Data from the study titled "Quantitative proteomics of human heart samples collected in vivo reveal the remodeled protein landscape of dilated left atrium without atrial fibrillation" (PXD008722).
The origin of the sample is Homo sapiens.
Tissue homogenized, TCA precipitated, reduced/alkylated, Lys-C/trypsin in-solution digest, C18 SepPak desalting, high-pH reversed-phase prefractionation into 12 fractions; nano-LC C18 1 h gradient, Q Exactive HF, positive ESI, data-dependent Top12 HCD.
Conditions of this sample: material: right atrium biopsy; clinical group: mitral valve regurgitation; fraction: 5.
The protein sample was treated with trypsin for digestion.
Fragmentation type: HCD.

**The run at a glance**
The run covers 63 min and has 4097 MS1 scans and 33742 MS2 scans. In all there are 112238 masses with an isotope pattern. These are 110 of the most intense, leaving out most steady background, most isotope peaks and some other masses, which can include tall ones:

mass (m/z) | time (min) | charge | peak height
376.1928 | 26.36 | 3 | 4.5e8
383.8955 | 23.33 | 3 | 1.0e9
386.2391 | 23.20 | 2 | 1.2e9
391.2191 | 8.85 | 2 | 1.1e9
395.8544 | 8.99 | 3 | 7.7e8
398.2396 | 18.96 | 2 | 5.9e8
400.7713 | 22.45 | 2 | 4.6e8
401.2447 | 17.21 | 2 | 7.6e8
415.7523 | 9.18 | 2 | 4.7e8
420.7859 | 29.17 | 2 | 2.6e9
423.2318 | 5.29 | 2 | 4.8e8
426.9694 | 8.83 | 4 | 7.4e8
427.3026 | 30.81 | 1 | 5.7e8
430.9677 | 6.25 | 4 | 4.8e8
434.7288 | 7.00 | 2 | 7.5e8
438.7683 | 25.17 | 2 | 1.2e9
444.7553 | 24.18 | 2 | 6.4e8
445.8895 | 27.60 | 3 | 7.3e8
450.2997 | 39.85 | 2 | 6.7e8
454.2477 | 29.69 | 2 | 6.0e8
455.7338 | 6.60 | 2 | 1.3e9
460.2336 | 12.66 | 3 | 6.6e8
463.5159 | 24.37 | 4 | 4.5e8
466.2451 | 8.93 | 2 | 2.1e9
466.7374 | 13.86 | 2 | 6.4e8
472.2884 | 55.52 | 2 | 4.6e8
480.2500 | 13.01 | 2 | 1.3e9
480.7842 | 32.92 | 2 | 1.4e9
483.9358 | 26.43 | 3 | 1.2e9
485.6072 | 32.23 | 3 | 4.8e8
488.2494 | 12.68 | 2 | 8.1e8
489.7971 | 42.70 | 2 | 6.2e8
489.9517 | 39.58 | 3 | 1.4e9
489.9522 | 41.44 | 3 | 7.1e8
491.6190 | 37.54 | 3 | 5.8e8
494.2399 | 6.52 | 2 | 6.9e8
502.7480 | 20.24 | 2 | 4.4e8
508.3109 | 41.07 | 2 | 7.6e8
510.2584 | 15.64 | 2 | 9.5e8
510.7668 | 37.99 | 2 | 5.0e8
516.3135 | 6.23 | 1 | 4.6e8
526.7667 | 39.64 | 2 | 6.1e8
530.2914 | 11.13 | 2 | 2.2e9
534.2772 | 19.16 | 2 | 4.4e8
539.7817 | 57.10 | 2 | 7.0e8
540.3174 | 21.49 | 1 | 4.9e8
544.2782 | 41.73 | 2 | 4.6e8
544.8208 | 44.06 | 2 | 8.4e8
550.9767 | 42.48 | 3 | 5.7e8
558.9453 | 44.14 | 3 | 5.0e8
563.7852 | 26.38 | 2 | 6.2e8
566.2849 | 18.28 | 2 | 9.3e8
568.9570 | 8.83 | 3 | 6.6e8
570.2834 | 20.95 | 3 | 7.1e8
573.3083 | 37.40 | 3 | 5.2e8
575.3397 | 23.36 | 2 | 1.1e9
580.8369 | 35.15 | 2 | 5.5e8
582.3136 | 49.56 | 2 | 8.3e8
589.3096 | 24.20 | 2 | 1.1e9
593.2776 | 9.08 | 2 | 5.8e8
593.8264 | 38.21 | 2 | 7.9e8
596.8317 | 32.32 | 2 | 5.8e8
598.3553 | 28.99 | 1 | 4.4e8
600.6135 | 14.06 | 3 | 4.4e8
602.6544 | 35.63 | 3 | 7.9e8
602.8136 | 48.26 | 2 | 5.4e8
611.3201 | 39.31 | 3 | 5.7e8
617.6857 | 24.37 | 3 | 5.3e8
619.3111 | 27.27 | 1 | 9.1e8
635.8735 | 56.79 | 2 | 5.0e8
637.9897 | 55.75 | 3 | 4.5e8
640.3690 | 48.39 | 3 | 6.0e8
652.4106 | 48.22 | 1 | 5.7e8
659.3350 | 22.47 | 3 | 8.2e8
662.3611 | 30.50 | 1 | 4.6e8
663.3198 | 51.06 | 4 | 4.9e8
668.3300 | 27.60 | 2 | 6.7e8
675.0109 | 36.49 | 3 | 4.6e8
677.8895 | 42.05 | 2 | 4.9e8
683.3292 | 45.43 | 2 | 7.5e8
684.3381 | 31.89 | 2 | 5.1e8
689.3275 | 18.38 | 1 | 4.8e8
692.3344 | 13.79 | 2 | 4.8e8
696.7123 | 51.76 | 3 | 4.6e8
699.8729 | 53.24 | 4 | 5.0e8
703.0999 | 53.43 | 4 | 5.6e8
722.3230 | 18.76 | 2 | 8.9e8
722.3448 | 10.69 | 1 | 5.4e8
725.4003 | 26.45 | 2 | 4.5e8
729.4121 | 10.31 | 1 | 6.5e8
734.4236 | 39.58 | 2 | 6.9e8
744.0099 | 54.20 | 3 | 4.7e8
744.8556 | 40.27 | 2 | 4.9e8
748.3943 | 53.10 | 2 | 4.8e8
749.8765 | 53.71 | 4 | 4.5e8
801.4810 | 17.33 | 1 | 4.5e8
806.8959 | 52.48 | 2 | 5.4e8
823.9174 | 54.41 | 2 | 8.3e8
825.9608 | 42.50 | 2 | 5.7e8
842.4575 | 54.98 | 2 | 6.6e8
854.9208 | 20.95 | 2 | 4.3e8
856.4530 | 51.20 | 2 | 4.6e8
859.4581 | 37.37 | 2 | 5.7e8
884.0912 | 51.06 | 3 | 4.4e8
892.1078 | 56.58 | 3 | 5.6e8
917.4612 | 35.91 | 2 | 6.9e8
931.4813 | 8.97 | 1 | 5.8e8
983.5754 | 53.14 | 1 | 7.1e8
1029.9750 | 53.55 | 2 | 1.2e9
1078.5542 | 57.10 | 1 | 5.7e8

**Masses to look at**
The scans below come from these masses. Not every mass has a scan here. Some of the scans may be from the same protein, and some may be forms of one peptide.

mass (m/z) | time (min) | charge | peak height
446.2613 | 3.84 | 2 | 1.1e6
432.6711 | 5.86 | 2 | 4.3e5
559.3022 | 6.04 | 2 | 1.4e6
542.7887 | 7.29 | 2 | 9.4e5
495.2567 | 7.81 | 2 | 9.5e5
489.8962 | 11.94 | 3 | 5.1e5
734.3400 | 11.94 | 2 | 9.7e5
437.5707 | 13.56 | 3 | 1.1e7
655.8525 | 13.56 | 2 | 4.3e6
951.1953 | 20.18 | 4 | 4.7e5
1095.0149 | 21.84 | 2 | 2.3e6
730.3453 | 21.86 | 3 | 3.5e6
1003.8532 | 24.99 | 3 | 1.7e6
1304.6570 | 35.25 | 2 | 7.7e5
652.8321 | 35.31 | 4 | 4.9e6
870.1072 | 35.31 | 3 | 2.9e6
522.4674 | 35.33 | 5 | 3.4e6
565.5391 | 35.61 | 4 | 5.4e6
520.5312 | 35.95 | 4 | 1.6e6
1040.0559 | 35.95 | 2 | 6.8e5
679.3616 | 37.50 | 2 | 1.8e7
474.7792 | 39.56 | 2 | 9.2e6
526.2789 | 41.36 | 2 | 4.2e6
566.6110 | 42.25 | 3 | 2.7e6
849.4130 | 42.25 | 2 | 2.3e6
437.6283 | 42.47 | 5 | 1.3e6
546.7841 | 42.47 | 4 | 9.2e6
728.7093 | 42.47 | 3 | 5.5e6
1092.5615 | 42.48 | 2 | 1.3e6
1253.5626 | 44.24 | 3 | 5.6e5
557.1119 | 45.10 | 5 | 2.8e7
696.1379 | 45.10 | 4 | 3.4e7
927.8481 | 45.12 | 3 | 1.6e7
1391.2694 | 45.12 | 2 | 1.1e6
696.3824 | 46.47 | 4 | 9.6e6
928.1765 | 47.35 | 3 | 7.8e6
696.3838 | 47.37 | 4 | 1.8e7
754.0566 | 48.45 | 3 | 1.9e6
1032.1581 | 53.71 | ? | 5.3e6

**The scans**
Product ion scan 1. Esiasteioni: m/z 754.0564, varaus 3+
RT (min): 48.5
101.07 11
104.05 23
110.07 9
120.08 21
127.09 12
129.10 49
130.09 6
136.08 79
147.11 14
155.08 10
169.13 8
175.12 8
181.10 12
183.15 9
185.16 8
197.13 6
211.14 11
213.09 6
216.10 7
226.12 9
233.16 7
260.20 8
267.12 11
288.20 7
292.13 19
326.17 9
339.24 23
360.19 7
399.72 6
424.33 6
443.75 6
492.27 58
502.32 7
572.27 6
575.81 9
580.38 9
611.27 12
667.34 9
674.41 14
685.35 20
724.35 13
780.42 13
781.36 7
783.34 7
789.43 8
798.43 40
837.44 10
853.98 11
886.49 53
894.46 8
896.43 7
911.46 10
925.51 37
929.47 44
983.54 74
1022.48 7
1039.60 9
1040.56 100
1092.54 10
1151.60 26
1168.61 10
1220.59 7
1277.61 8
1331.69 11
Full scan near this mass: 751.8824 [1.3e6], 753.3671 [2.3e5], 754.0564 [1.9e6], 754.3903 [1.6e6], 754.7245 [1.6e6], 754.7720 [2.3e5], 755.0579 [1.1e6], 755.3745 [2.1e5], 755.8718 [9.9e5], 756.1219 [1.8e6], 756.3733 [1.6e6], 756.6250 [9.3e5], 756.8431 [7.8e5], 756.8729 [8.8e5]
Leading candidate: GSKSPDLLMYQGPPDTAEIIK (prob. 0.99)
Source protein: Alpha-ketoglutarate dehydrogenase component 4 (KGD4, P82909)
Explained peaks:
101.07 immonium Q
104.05 immonium M
127.09 int(GP-CO)
129.10 y1-H2O
130.09 y1-NH3
136.08 immonium Y
147.11 y1
155.08 int(GP)
213.09 int(PD)
260.20 y2
292.13 int(YQ)
326.17 int(PDL)
360.19 b4
399.72 b8 2+
443.75 y8 2+
492.27 y9 2+
502.32 y4
572.27 b6
575.81 y11-H2O 2+
611.27 int(PPDTAE)
667.34 b7-H2O
674.41 y6
685.35 b7
780.42 b8-H2O
789.43 y7
798.43 b8
886.49 y8
911.46 b9-H2O
929.47 b9
983.54 y9
1040.56 y10
1092.54 b10
1151.60 y11-NH3
1168.61 y11
1220.59 b11
1277.61 b12
1331.69 y12

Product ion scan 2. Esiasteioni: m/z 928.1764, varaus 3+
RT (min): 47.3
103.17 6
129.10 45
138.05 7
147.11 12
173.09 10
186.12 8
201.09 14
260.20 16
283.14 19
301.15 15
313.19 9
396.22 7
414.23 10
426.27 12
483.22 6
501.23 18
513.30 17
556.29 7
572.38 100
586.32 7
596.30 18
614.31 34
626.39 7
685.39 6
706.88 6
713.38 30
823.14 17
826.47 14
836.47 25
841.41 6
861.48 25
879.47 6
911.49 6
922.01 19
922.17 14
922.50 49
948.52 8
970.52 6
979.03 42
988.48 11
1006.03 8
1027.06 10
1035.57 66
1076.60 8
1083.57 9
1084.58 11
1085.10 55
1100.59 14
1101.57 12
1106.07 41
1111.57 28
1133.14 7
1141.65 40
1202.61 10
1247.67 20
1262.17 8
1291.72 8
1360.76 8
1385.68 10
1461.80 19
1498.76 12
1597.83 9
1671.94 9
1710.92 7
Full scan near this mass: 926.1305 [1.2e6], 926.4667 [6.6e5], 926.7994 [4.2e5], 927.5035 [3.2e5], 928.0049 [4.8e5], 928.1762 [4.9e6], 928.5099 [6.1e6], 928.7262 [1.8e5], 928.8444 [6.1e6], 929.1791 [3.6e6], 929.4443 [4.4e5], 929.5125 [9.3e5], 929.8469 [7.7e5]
Leading candidate: HLPPRTIGYPWTLVYGTGKHGTSLK isolated at M+3 (prob. 0.90)
Source protein: Oxidation resistance protein 1 (OXR1, Q8N573)
Explained peaks:
129.10 y1-H2O
147.11 y1
260.20 y2
911.49 y9-NH3
1035.57 b9
1247.67 y12
1360.76 y13
1461.80 y14

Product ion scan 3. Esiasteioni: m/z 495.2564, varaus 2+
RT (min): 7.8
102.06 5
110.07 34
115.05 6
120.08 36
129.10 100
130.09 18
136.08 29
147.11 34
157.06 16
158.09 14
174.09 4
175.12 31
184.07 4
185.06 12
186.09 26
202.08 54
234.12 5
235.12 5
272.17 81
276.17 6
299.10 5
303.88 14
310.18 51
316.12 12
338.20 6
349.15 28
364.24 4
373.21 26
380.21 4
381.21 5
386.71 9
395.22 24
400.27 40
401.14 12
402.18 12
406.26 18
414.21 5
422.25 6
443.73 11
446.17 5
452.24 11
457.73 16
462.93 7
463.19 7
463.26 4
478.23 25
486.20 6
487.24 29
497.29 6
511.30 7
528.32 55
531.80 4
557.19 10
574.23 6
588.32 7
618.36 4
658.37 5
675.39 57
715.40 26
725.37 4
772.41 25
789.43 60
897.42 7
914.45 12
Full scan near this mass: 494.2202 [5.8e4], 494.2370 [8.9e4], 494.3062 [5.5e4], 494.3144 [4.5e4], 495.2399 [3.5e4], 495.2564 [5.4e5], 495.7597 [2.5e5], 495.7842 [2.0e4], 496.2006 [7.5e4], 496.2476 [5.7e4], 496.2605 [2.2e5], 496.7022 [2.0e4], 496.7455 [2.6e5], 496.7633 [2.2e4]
Leading candidate: unassigned

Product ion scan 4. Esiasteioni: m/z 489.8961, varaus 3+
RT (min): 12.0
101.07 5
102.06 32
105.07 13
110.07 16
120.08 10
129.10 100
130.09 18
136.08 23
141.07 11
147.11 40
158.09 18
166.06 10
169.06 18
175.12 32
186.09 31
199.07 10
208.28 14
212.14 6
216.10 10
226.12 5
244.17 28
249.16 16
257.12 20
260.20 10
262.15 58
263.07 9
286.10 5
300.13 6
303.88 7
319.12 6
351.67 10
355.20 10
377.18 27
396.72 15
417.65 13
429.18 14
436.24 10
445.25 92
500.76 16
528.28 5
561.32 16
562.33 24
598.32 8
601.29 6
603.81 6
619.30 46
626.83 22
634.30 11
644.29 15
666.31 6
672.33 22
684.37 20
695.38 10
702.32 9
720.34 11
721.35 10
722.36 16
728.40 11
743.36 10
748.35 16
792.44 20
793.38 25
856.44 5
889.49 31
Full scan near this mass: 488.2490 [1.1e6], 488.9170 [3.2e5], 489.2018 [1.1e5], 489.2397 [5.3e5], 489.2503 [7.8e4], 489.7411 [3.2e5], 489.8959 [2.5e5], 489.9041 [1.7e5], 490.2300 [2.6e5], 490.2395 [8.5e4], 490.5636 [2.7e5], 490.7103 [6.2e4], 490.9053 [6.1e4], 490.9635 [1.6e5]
Leading candidate: KMTGSNTEEIDSR (prob. 0.90)
Source protein: Oxidation resistance protein 1 (OXR1, Q8N573)
Explained peaks:
102.06 immonium E
158.09 y1-NH3
175.12 y1
262.15 y2
351.67 b7-H2O 2+
377.18 y3
601.29 y5-H2O
619.30 y5
702.32 b7-H2O
720.34 b7
748.35 y6

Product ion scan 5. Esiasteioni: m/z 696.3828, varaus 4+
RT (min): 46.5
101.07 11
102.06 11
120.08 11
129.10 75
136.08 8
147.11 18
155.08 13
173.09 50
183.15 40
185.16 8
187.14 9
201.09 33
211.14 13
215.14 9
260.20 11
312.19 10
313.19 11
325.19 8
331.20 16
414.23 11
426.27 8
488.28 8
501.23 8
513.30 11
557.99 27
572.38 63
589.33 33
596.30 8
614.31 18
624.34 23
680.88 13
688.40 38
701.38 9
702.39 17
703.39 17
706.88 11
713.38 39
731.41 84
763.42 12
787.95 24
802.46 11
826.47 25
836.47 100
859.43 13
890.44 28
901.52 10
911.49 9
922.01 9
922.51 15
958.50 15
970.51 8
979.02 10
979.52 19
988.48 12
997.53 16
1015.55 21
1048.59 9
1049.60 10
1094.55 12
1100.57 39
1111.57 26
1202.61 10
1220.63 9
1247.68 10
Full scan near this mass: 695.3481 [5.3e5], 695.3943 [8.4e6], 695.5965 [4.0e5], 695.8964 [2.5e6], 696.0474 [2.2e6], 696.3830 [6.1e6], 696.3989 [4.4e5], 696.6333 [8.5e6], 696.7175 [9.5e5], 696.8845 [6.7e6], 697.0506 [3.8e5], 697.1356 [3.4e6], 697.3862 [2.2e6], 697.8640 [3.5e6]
Leading candidate: HLPPRTIGYPWTLVYGTGKHGTSLK isolated at M+3 (prob. 0.65); other (prob. 0.35)
Source protein: Oxidation resistance protein 1 (OXR1, Q8N573), if the peptide is right
Explained peaks:
129.10 y1-H2O
136.08 immonium Y
147.11 y1
260.20 y2
624.34 y12 2+
680.88 y13 2+
713.38 b19 3+
731.41 y14 2+
911.49 y9-NH3
1247.68 y12

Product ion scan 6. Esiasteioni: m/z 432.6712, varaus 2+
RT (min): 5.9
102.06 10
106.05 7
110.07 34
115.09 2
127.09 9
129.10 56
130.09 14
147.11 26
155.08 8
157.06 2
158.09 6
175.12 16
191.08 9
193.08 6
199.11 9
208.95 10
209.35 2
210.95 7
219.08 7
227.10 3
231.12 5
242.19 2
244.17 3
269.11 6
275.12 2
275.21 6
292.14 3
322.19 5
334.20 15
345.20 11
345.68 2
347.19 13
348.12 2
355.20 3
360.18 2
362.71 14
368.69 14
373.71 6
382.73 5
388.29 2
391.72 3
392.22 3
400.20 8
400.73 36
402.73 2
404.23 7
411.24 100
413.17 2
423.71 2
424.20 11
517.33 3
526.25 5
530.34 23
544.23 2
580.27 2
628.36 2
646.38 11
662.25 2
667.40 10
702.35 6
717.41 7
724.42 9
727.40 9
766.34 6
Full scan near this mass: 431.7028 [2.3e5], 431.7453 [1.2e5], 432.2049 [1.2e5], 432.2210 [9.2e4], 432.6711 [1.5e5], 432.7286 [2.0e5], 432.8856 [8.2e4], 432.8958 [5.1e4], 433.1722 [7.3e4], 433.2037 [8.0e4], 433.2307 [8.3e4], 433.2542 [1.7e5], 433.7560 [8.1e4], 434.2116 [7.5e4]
Leading candidate: MHAC[+57.0215]TASS (prob. 0.85); other (prob. 0.15)
Source protein: Serine/threonine-protein kinase Nek7 (NEK7, Q8TDX7)
Explained peaks:
106.05 y1
110.07 immonium H
193.08 y2
269.11 b2

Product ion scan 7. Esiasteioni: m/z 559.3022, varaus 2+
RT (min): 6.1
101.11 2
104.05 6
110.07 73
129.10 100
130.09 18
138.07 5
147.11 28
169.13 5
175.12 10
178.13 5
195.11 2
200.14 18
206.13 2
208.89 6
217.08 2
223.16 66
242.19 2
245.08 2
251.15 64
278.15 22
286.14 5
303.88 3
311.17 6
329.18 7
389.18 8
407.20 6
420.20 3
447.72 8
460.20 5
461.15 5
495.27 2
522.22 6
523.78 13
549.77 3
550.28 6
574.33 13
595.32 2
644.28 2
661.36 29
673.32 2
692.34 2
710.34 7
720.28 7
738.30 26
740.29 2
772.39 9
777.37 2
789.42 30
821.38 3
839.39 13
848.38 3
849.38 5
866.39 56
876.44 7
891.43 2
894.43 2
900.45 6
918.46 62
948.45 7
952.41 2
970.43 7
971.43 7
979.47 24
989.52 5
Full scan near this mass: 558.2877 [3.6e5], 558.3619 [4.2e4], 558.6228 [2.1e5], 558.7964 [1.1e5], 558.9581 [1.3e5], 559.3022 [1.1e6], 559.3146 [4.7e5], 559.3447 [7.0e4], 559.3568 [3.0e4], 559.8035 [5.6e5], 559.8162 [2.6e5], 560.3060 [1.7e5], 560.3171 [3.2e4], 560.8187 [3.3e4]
Leading candidate: AKEQSGTQIR (prob. 0.99)
Source protein: Nuclease EXOG, mitochondrial (EXOG, Q9Y2C4)
Explained peaks:
101.11 immonium K
175.12 y1
200.14 b2
311.17 b3-H2O
329.18 b3
523.78 y9 2+
574.33 y5
661.36 y6
772.39 y7-NH3
789.42 y7
900.45 y8-H2O
918.46 y8
Likely also present: HLKSEDEMK, 2+, precursor 558.77. Ions: y1 147.11, b2 251.15, y2 278.15, y3 407.20, y4 522.22, b5 595.32, b6 710.34, y6 738.30, b7 839.39, y7 866.39, b8 970.43, y8 979.47

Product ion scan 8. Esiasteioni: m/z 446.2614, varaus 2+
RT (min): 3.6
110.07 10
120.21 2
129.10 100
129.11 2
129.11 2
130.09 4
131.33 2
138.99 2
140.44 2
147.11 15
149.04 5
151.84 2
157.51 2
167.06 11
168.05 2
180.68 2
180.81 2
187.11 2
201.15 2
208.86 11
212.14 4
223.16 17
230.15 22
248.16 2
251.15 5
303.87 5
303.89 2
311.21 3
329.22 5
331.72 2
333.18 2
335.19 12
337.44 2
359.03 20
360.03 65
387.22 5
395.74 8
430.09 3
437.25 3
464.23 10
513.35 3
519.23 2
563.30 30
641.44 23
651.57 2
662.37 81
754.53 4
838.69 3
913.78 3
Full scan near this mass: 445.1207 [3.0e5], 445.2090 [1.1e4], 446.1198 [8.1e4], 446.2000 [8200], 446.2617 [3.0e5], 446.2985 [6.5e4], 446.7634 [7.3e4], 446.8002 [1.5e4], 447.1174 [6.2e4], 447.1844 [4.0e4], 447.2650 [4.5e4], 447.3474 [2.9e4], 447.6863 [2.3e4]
Leading candidate: TKVVESTK (prob. 0.99)
Source protein: Spectrin beta chain, erythrocytic (SPTB, P11277)
Explained peaks:
129.10 y1-H2O
130.09 y1-NH3
147.11 y1
212.14 b2-H2O
230.15 b2
248.16 y2
311.21 b3-H2O
329.22 b3
335.19 y3
387.22 y7-NH3 2+
395.74 y7 2+
437.25 precursor-H2O 2+
464.23 y4
563.30 y5
662.37 y6

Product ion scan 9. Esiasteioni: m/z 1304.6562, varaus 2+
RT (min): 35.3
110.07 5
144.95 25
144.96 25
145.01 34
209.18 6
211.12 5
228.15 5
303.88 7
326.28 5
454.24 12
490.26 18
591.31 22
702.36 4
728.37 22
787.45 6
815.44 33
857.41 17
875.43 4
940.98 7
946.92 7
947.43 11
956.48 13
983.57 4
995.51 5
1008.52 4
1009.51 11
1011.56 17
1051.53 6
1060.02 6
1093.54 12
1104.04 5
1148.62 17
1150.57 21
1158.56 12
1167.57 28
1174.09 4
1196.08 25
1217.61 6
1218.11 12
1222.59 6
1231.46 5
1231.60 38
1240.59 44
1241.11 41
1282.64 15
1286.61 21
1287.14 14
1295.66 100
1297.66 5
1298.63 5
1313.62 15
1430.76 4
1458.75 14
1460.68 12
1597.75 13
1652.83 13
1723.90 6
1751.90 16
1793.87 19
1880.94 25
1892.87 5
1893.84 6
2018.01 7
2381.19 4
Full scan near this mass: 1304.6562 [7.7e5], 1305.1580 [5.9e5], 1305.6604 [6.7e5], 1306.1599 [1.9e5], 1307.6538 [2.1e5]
Leading candidate: ARPEFTLPVHFYGHVEHTSQGAK (prob. 0.99)
Source protein: Glycogen phosphorylase, muscle form (PYGM, P11217)
Explained peaks:
110.07 immonium H
211.12 b2-NH3
228.15 b2
454.24 b4
490.26 y5
591.31 y6
702.36 b6
728.37 y7
787.45 a7
815.44 b7
857.41 y8
940.98 b16 2+
956.48 y9
983.57 a9
995.51 y18-H2O 2+
1009.51 b17 2+
1011.56 b9
1051.53 b18-NH3 2+
1060.02 b18 2+
1093.54 y10
1148.62 b10
1150.57 y11
1158.56 b20-H2O 2+
1167.57 b20 2+
1196.08 b21 2+
1222.59 b22-H2O 2+
1231.60 b22 2+
1295.66 precursor-H2O 2+
1313.62 y12
1430.76 a12
1458.75 b12
1460.68 y13
1597.75 y14
1652.83 b14
1723.90 a15
1751.90 b15
1793.87 y16
1880.94 b16
2018.01 b17
2381.19 y21

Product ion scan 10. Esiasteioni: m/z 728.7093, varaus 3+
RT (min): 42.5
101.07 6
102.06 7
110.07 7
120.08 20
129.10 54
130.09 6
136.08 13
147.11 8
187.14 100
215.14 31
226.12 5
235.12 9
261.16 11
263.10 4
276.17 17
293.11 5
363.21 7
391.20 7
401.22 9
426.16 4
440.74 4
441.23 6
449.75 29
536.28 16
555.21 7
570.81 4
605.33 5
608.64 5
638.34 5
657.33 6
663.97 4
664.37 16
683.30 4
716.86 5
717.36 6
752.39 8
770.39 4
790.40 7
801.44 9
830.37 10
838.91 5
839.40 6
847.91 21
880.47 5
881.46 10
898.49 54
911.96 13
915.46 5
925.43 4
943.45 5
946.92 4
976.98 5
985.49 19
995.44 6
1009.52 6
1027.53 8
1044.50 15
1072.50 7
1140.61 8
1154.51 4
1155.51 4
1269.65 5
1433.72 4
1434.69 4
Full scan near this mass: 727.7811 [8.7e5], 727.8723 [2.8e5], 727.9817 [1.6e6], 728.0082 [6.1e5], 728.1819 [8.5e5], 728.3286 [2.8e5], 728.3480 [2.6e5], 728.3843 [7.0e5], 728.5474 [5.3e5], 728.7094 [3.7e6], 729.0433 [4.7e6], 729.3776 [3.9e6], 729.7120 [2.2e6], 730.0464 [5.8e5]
Leading candidate: TIFKDFYELEPHKFQNK (prob. 0.99)
Source protein: Glycogen phosphorylase, muscle form (PYGM, P11217)
Explained peaks:
101.07 immonium Q
102.06 immonium E
110.07 immonium H
120.08 immonium F
129.10 y1-H2O
130.09 y1-NH3
136.08 immonium Y
147.11 y1
187.14 a2
215.14 b2
235.12 int(PH)
261.16 y2
263.10 int(DF)
276.17 int(FK)
293.11 int(YE)
363.21 int(PHK)
391.20 int(FKD)
401.22 y6 2+
426.16 int(DFY)
441.23 y7-NH3 2+
449.75 y7 2+
536.28 y4
555.21 int(DFYE)
570.81 y9 2+
605.33 b5
638.34 int(PHKFQ)
657.33 y15 3+
664.37 y5
716.86 y11 2+
717.36 y11 2+ isotope
752.39 int(PHKFQN)
790.40 y12 2+
801.44 y6
838.91 y13-H2O 2+
839.40 y13-NH3 2+
847.91 y13 2+
881.46 y7-NH3
898.49 y7
911.96 y14 2+
915.46 b7
976.98 y15-NH3 2+
985.49 y15 2+
1009.52 y8-H2O
1027.53 y8
1044.50 b8
1140.61 y9
1269.65 y10

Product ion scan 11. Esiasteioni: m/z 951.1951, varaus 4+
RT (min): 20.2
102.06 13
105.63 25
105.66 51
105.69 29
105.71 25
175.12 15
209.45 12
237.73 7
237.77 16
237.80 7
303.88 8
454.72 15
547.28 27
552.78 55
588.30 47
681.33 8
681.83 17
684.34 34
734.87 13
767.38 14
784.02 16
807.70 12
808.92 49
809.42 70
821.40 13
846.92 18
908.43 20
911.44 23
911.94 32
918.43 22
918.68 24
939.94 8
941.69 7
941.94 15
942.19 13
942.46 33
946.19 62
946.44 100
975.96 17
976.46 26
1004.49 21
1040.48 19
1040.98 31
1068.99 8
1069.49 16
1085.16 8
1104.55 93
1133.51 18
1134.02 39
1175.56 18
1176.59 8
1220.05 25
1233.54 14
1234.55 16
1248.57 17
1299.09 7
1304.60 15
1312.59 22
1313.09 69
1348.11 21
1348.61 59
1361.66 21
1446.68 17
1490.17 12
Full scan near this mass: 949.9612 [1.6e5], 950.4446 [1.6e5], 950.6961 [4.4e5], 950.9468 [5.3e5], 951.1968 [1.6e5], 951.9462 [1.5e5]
Leading candidate: ERQIAERPAEETGPQEEEGETAGEAPVSHHAATER isolated at M+3 (prob. 0.90)
Source protein: Spectrin beta chain, erythrocytic (SPTB, P11277)
Explained peaks:
102.06 a1
175.12 y1
454.72 y8 2+
547.28 y5
552.78 y10 2+
588.30 y11 2+
681.33 y13 2+
681.83 y13 2+ isotope
684.34 y6
767.38 y15 2+
821.40 y7
846.92 b15 2+
908.43 y8
911.44 b16 2+
911.94 b16 2+ isotope
946.19 precursor-NH3 4+
946.44 precursor-NH3 4+ isotope
975.96 b17 2+
976.46 b17 2+ isotope
1040.48 b18 2+
1040.98 b18 2+ isotope
1068.99 b19 2+
1069.49 b19 2+ isotope
1104.55 y10
1133.51 b20 2+
1134.02 b20 2+ isotope
1312.59 b24 2+
1313.09 b24 2+ isotope
1348.11 b25 2+
1348.61 b25 2+ isotope
1361.66 y13

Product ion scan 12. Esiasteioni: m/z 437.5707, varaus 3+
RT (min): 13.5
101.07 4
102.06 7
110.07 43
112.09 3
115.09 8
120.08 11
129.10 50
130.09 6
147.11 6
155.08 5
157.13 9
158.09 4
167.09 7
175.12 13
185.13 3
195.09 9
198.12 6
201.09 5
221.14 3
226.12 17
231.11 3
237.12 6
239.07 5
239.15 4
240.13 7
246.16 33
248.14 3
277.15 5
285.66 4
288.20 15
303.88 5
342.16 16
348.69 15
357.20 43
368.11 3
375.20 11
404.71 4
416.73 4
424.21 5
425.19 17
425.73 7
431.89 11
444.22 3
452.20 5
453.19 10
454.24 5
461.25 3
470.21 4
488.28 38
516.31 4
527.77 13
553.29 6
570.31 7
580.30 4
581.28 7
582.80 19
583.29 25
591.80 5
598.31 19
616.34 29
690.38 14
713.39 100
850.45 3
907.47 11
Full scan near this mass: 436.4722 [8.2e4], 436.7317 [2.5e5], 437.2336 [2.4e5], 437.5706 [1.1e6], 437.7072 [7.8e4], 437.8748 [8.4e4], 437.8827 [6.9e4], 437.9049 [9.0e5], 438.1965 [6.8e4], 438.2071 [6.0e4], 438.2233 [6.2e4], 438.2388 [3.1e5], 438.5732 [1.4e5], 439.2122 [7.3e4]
Leading candidate: KQFGHPQIEAR (prob. 0.99)
Source protein: Spectrin beta chain, erythrocytic (SPTB, P11277)
Explained peaks:
101.07 immonium Q
102.06 immonium E
110.07 immonium H
112.09 immonium R-NH3
120.08 b2-H2O 2+
158.09 y1-NH3
167.09 int(GH-CO)
175.12 y1
195.09 int(GH)
198.12 int(PQ-CO)
201.09 int(EA)
226.12 int(PQ)
239.15 b2-H2O
240.13 b2-NH3
246.16 y2
342.16 int(FGH)
348.69 y6-NH3 2+
357.20 y6 2+
375.20 y3
416.73 y7-H2O 2+
425.73 y7 2+
431.89 precursor-NH3 3+
444.22 b4-NH3
454.24 y8 2+
461.25 b4
470.21 int(QFGH)
488.28 y4
527.77 y9 2+
570.31 a5
580.30 b5-H2O
581.28 b5-NH3
582.80 y10-H2O 2+
583.29 y10-NH3 2+
591.80 y10 2+
598.31 b5
616.34 y5
713.39 y6
850.45 y7
907.47 y8

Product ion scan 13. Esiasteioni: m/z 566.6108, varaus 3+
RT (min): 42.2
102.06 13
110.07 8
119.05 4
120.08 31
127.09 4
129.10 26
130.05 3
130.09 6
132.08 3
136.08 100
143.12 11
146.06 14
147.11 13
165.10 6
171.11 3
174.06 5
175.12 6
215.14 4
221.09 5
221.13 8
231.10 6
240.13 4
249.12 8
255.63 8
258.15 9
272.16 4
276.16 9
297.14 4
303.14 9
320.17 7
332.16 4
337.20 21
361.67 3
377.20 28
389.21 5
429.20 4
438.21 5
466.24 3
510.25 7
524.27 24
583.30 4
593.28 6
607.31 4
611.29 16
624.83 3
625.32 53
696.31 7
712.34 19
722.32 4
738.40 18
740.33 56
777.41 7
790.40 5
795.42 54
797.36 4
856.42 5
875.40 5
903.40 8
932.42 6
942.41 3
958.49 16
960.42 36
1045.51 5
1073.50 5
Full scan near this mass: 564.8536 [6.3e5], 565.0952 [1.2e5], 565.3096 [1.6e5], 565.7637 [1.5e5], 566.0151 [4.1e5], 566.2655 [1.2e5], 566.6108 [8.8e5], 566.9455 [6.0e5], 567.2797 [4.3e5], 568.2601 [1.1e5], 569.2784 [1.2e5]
Leading candidate: YRW[+3.9949]TEYGLTFTEK (prob. 0.90)
Source protein: Non-selective voltage-gated ion channel VDAC1 (VDAC1, P21796)
Explained peaks:
102.06 immonium E
120.08 immonium F
129.10 y1-H2O
130.09 y1-NH3
136.08 immonium Y
143.12 int(GL-CO)
147.11 y1
171.11 int(GL)
215.14 int(LT)
221.09 int(YG)
221.13 int(TF-CO)
231.10 int(TE)
249.12 int(TF)
255.63 b3 2+
258.15 y2-H2O
272.16 int(GLT)
276.16 y2
297.14 b4-H2O 2+
303.14 b2-NH3
320.17 b2
361.67 b5-H2O 2+
377.20 y3
389.21 y7-H2O 2+
510.25 b3
524.27 y4
583.30 a4
593.28 b4-H2O
607.31 y5-H2O
611.29 b4
625.32 y5
712.34 a5
722.32 b5-H2O
738.40 y6
740.33 b5
777.41 y7-H2O
795.42 y7
875.40 a6
903.40 b6
932.42 a7
942.41 b7-H2O
958.49 y8
960.42 b7
1045.51 a8
1073.50 b8

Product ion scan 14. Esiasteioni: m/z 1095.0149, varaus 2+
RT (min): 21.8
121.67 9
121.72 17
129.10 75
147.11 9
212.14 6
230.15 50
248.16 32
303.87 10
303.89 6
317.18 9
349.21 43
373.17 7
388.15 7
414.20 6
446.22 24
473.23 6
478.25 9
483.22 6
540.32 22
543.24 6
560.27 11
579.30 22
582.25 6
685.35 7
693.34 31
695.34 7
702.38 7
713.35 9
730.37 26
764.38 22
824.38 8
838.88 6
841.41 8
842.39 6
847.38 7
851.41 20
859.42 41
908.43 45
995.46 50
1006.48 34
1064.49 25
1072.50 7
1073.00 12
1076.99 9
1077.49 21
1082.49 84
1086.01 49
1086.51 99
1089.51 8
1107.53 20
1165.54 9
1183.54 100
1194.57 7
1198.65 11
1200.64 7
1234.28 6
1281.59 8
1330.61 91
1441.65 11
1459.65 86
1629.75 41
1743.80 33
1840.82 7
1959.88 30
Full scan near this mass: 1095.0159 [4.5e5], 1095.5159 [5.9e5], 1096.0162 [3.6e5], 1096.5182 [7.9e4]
Leading candidate: TKSENGLEFTSSGSANTETTK (prob. 0.99)
Source protein: Non-selective voltage-gated ion channel VDAC1 (VDAC1, P21796)
Explained peaks:
129.10 y1-H2O
147.11 y1
212.14 b2-H2O
230.15 b2
248.16 y2
317.18 b3
349.21 y3
388.15 int(SENG)
414.20 int(ENGL)
446.22 b4
478.25 y4
543.24 b5-NH3
560.27 b5
579.30 y5
693.34 y6
702.38 a7
713.35 b7-NH3
730.37 b7
764.38 y7
841.41 b8-H2O
842.39 b8-NH3
847.38 b17-H2O 2+
851.41 y8
859.42 b8
908.43 y9
995.46 y10
1006.48 b9
1064.49 y11-H2O
1082.49 y11
1086.01 precursor-H2O 2+
1086.51 precursor-NH3 2+
1089.51 b10-H2O
1107.53 b10
1165.54 y12-H2O
1183.54 y12
1194.57 b11
1281.59 b12
1330.61 y13
1441.65 y14-H2O
1459.65 y14
1629.75 y16
1743.80 y17
1840.82 b18
1959.88 y19

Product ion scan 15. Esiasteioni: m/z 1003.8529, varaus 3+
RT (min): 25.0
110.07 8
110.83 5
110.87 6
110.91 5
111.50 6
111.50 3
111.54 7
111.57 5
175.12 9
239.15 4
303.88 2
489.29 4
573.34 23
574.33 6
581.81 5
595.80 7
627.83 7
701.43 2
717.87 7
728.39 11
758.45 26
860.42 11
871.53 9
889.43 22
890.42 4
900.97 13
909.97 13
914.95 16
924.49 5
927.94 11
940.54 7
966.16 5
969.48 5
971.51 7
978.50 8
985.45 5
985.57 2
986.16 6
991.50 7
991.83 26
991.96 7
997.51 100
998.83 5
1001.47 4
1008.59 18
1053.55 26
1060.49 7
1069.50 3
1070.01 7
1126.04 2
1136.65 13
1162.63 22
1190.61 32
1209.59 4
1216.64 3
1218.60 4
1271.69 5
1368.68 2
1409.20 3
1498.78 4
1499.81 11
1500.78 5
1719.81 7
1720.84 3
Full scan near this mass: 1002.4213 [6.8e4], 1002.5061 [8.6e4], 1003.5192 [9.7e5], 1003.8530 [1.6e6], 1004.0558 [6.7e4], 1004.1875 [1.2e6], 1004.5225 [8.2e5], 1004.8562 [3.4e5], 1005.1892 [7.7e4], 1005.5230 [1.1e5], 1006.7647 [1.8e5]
Leading candidate: VRGVAMNPVEHPFGGGNH[+15.9949]QHIGKPSTIR isolated at M+1 (prob. 0.85); other (prob. 0.15)
Source protein: Large ribosomal subunit protein uL2 (RPL8, P62917)
Explained peaks:
110.07 immonium H
175.12 y1
239.15 b2-NH3
573.34 y5
595.80 b11 2+
701.43 y6
717.87 b13 2+
728.39 b7
758.45 y7
860.42 b17 2+
871.53 y8
900.97 y17-H2O 2+
909.97 y17 2+
927.94 b18-H2O 2+
978.50 y18 2+
997.51 precursor-H2O 3+
1008.59 y9
1053.55 b10
1060.49 b20-H2O 2+
1069.50 b20 2+
1070.01 b20 2+ isotope
1126.04 b21 2+
1136.65 y10
1190.61 b11
1209.59 b23-H2O 2+
1218.60 b23 2+
1271.69 y11-H2O
1368.68 y26-NH3 2+
1409.20 b27-NH3 2+

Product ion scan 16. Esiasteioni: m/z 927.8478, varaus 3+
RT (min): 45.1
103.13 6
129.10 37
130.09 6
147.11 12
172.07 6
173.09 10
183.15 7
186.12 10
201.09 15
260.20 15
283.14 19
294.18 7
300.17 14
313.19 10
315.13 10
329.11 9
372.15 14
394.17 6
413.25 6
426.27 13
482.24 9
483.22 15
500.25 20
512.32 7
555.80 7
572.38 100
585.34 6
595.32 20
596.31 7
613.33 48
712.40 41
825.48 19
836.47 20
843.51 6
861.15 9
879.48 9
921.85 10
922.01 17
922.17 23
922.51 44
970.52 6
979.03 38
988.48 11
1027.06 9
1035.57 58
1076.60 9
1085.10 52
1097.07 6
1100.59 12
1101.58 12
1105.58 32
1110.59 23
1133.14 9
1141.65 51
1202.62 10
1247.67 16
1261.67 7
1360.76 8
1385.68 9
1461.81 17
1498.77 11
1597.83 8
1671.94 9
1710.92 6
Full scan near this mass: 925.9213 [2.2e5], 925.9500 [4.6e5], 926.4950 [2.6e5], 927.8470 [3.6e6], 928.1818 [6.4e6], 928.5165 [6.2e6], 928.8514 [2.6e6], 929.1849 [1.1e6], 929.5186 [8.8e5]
Leading candidate: HLPPRTIGYPWTLVYGTGKHGTSLK isolated at M+2 (prob. 0.85); other (prob. 0.15)
Source protein: Oxidation resistance protein 1 (OXR1, Q8N573)
Explained peaks:
129.10 y1-H2O
130.09 y1-NH3
147.11 y1
260.20 y2
1035.57 b9
1247.67 y12
1360.76 y13
1461.81 y14

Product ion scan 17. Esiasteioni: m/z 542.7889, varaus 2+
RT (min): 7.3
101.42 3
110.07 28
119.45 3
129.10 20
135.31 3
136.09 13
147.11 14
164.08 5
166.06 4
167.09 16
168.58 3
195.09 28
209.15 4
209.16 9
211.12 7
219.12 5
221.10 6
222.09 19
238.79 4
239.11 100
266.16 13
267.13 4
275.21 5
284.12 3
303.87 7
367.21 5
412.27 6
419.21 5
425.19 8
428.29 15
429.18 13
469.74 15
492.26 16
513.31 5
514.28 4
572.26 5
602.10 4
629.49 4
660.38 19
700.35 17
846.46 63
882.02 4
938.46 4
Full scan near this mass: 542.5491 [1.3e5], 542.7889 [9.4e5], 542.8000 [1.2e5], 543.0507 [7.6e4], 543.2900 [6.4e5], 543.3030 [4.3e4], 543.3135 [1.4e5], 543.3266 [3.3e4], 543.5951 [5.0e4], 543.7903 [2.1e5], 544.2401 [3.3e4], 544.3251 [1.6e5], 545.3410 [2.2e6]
Leading candidate: THWFTHKK (prob. 0.99)
Source protein: Ankyrin repeat and MYND domain-containing protein 2 (ANKMY2, Q8IV38)
Explained peaks:
110.07 immonium H
129.10 y1-H2O
147.11 y1
211.12 a2
221.10 b2-H2O
239.11 b2
266.16 int(HK)
275.21 y2
367.21 int(THK)
412.27 y3
425.19 b3
469.74 b7 2+
492.26 y7 2+
513.31 y4
514.28 int(FTHK)
572.26 b4
660.38 y5
846.46 y6
938.46 b7

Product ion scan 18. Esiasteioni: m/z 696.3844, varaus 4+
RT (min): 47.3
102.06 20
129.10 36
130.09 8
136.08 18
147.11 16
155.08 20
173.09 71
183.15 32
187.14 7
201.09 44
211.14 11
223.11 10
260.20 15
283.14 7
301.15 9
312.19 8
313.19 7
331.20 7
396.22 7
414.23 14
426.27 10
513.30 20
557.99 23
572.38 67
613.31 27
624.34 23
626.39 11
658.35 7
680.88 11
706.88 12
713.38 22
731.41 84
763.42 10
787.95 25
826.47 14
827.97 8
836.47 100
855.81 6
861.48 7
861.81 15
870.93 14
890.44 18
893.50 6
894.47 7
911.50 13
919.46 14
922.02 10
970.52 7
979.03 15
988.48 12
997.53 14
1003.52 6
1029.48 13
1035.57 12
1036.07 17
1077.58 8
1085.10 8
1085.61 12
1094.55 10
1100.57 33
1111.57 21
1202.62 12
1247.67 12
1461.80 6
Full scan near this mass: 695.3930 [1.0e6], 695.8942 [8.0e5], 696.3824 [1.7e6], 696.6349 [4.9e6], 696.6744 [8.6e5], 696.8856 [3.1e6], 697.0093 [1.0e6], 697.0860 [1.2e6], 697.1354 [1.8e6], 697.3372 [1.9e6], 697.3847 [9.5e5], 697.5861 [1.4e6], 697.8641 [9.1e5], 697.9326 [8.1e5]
Leading candidate: HLPPRTIGYPWTLVYGTGKHGTSLK isolated at M+3 (prob. 0.90)
Source protein: Oxidation resistance protein 1 (OXR1, Q8N573)
Explained peaks:
129.10 y1-H2O
130.09 y1-NH3
136.08 immonium Y
147.11 y1
260.20 y2
624.34 y12 2+
680.88 y13 2+
713.38 b19 3+
731.41 y14 2+
911.50 y9-NH3
1035.57 b9
1247.67 y12
1461.80 y14

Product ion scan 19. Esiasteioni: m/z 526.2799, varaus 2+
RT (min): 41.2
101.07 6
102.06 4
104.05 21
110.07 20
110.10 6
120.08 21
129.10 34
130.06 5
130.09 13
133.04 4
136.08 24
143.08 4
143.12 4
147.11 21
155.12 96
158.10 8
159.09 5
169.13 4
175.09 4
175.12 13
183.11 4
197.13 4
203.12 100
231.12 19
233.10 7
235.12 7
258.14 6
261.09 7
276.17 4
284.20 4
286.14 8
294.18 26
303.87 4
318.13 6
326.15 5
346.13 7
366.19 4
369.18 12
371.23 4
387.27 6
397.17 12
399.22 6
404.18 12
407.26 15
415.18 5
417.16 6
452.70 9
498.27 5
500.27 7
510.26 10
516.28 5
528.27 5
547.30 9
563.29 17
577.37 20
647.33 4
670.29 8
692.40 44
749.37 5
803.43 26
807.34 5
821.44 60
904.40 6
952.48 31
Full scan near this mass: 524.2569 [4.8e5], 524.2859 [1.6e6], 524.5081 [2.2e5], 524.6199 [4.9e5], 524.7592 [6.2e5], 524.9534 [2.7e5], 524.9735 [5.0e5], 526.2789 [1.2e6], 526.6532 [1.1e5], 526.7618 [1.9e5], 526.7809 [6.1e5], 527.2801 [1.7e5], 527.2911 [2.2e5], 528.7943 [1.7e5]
Leading candidate: unidentified

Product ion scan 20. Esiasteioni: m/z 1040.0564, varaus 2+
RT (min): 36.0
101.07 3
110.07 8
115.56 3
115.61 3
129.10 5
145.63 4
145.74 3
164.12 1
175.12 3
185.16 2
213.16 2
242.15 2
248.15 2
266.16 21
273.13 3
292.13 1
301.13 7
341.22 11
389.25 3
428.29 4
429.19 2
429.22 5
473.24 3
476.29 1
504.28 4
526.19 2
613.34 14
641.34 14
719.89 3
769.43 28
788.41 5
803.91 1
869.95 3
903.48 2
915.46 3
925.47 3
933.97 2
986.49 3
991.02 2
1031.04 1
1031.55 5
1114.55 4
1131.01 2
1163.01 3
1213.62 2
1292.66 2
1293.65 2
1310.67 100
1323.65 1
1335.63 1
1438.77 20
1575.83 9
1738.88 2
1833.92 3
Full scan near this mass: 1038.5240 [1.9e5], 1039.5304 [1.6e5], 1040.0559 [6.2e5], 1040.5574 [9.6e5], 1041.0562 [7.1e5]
Leading candidate: VLQYHKPVQASYFETLR (prob. 0.99)
Source protein: Diphosphoinositol polyphosphate phosphohydrolase 1 (NUDT3, O95989)
Explained peaks:
101.07 immonium Q
110.07 immonium H
175.12 y1
185.16 a2
213.16 b2
242.15 int(LQ)
266.16 int(HK)
273.13 int(YH-CO)
292.13 int(QY)
301.13 int(YH)
341.22 b3
389.25 y3
429.19 int(QYH)
429.22 int(YHK)
476.29 a4
504.28 b4
613.34 a5
641.34 b5
719.89 y12 2+
769.43 b6
788.41 y13 2+
869.95 y14 2+
915.46 y7
925.47 y15-NH3 2+
933.97 y15 2+
986.49 y8
1031.04 precursor-H2O 2+
1031.55 precursor-NH3 2+
1114.55 y9
1213.62 y10
1292.66 y11-H2O
1293.65 y11-NH3
1310.67 y11
1438.77 y12
1575.83 y13
1738.88 y14

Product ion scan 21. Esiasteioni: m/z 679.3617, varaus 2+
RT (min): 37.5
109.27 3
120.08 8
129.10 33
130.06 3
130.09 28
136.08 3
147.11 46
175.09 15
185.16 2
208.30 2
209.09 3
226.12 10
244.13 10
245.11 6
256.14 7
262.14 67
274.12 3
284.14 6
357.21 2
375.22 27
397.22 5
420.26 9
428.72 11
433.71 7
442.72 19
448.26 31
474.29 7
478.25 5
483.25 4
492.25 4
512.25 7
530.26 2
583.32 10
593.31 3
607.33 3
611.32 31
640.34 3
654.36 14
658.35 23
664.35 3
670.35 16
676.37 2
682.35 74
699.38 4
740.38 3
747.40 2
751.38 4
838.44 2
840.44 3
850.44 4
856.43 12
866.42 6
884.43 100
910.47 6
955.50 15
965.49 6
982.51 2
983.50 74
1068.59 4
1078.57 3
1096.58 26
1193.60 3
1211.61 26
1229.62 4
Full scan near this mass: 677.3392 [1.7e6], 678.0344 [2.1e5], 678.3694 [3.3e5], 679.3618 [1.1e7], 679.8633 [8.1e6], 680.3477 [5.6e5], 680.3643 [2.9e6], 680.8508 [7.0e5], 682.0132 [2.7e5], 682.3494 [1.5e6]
Leading candidate: unknown

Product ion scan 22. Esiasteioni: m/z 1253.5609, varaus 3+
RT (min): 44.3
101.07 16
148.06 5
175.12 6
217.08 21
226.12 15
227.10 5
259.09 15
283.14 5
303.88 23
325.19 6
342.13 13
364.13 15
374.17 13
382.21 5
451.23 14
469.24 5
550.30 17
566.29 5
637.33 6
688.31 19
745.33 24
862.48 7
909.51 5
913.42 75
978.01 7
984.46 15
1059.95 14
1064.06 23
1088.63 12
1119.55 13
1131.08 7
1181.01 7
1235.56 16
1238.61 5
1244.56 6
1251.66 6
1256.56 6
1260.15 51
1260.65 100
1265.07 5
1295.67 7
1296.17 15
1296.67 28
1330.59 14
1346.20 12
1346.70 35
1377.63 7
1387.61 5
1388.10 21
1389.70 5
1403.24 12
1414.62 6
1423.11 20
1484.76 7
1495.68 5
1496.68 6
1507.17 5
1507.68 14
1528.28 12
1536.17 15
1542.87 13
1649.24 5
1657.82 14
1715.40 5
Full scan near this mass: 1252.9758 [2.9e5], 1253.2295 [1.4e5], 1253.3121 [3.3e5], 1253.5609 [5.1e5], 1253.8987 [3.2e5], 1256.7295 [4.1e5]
Leading candidate: DSNPEDSGEGKKESLESEAELEGLQDAPAGPQVSEE isolated at M+1 (prob. 0.85); other (prob. 0.15)
Source protein: Ankyrin repeat and MYND domain-containing protein 2 (ANKMY2, Q8IV38)
Explained peaks:
101.07 immonium Q
148.06 y1
226.12 int(PAG)
259.09 y2-H2O
283.14 int(GPQ)
325.19 int(PQV)
342.13 int(PED)
364.13 y3
382.21 int(GPQV)
451.23 int(PAGPQ)
550.30 int(PAGPQV)
688.31 y6
745.33 y7
913.42 y9
984.46 y10
1059.95 b20 2+
1181.01 b22 2+
1387.61 b26 2+
1388.10 b26 2+ isotope
1414.62 b27-NH3 2+
1423.11 b27 2+
1507.17 b29 2+
1507.68 b29 2+ isotope

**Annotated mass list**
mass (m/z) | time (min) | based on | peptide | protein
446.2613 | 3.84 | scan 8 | TKVVESTK | SPTB
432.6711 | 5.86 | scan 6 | MHAC[+57.0215]TASS | NEK7
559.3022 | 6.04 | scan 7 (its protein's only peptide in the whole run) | AKEQSGTQIR | EXOG (rests on one peptide)
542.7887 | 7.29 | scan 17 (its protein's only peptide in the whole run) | THWFTHKK | ANKMY2 (rests on one peptide)
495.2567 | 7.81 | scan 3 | no label | -
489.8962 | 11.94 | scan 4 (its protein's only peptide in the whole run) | KMTGSNTEEIDSR | OXR1 (rests on one peptide)
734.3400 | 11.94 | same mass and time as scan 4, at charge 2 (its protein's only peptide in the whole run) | KMTGSNTEEIDSR | OXR1 (rests on one peptide)
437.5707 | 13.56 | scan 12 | KQFGHPQIEAR | SPTB
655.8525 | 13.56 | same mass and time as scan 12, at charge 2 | KQFGHPQIEAR | SPTB
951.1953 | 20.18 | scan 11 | ERQIAERPAEETGPQEEEGETAGEAPVSHHAATER isolated at M+3 | SPTB
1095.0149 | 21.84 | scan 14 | TKSENGLEFTSSGSANTETTK | VDAC1
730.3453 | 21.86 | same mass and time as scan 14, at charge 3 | TKSENGLEFTSSGSANTETTK | VDAC1
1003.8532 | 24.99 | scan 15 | VRGVAMNPVEHPFGGGNH[+15.9949]QHIGKPSTIR isolated at M+1 | RPL8
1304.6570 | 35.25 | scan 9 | ARPEFTLPVHFYGHVEHTSQGAK | PYGM
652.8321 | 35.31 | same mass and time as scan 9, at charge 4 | ARPEFTLPVHFYGHVEHTSQGAK | PYGM
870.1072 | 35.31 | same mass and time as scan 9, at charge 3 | ARPEFTLPVHFYGHVEHTSQGAK | PYGM
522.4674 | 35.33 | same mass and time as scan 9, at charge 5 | ARPEFTLPVHFYGHVEHTSQGAK | PYGM
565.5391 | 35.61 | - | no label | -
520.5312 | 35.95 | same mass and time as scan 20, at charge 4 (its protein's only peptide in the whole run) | VLQYHKPVQASYFETLR | NUDT3 (rests on one peptide)
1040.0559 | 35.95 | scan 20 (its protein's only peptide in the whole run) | VLQYHKPVQASYFETLR | NUDT3 (rests on one peptide)
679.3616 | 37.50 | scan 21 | no label | -
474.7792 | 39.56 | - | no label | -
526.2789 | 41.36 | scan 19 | no label | -
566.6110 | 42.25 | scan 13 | YRW[+3.9949]TEYGLTFTEK | VDAC1
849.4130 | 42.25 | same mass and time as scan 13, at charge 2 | YRW[+3.9949]TEYGLTFTEK | VDAC1
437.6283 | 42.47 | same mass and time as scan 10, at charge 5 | TIFKDFYELEPHKFQNK | PYGM
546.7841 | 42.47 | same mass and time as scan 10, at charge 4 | TIFKDFYELEPHKFQNK | PYGM
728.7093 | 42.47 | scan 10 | TIFKDFYELEPHKFQNK | PYGM
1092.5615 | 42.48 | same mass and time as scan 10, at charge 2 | TIFKDFYELEPHKFQNK | PYGM
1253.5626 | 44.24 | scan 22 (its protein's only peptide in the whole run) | DSNPEDSGEGKKESLESEAELEGLQDAPAGPQVSEE isolated at M+1 | ANKMY2 (rests on one peptide)
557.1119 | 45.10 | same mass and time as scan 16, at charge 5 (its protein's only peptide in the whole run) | HLPPRTIGYPWTLVYGTGKHGTSLK isolated at M+2 | OXR1 (rests on one peptide)
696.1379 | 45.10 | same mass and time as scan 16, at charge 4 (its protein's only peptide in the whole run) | HLPPRTIGYPWTLVYGTGKHGTSLK isolated at M+2 | OXR1 (rests on one peptide)
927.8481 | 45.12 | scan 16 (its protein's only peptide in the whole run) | HLPPRTIGYPWTLVYGTGKHGTSLK isolated at M+2 | OXR1 (rests on one peptide)
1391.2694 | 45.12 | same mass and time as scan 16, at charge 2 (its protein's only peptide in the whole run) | HLPPRTIGYPWTLVYGTGKHGTSLK isolated at M+2 | OXR1 (rests on one peptide)
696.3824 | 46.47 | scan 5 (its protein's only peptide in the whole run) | HLPPRTIGYPWTLVYGTGKHGTSLK isolated at M+3 (uncertain) | OXR1, if the peptide is right (rests on one peptide)
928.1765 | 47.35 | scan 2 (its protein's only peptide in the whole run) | HLPPRTIGYPWTLVYGTGKHGTSLK isolated at M+3 | OXR1 (rests on one peptide)
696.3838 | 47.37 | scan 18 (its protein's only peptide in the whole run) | HLPPRTIGYPWTLVYGTGKHGTSLK isolated at M+3 | OXR1 (rests on one peptide)
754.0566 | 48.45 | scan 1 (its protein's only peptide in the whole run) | GSKSPDLLMYQGPPDTAEIIK | KGD4 (rests on one peptide)
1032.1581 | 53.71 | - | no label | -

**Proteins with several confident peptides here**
- Scans 2, 4, 16 and 18: 2 peptides of Oxidation resistance protein 1 (OXR1, Q8N573). These scans cover residues 303-315 and 726-750 of its 874 residues. Scan 5 may belong here too.
- Scans 8, 11 and 12: 3 peptides of Spectrin beta chain, erythrocytic (SPTB, P11277). These scans cover residues 707-717, 974-981 and 2078-2112 of its 2137 residues.
- Scans 9 and 10: 2 peptides of Glycogen phosphorylase, muscle form (PYGM, P11217). These scans cover residues 193-215 and 467-483 of its 842 residues.
- Scans 13 and 14: 2 peptides of Non-selective voltage-gated ion channel VDAC1 (VDAC1, P21796). These scans cover residues 33-53 and 62-74 of its 283 residues.
- Scans 17 and 22: 2 peptides of Ankyrin repeat and MYND domain-containing protein 2 (ANKMY2, Q8IV38). These scans cover residues 348-355 and 406-441 of its 441 residues.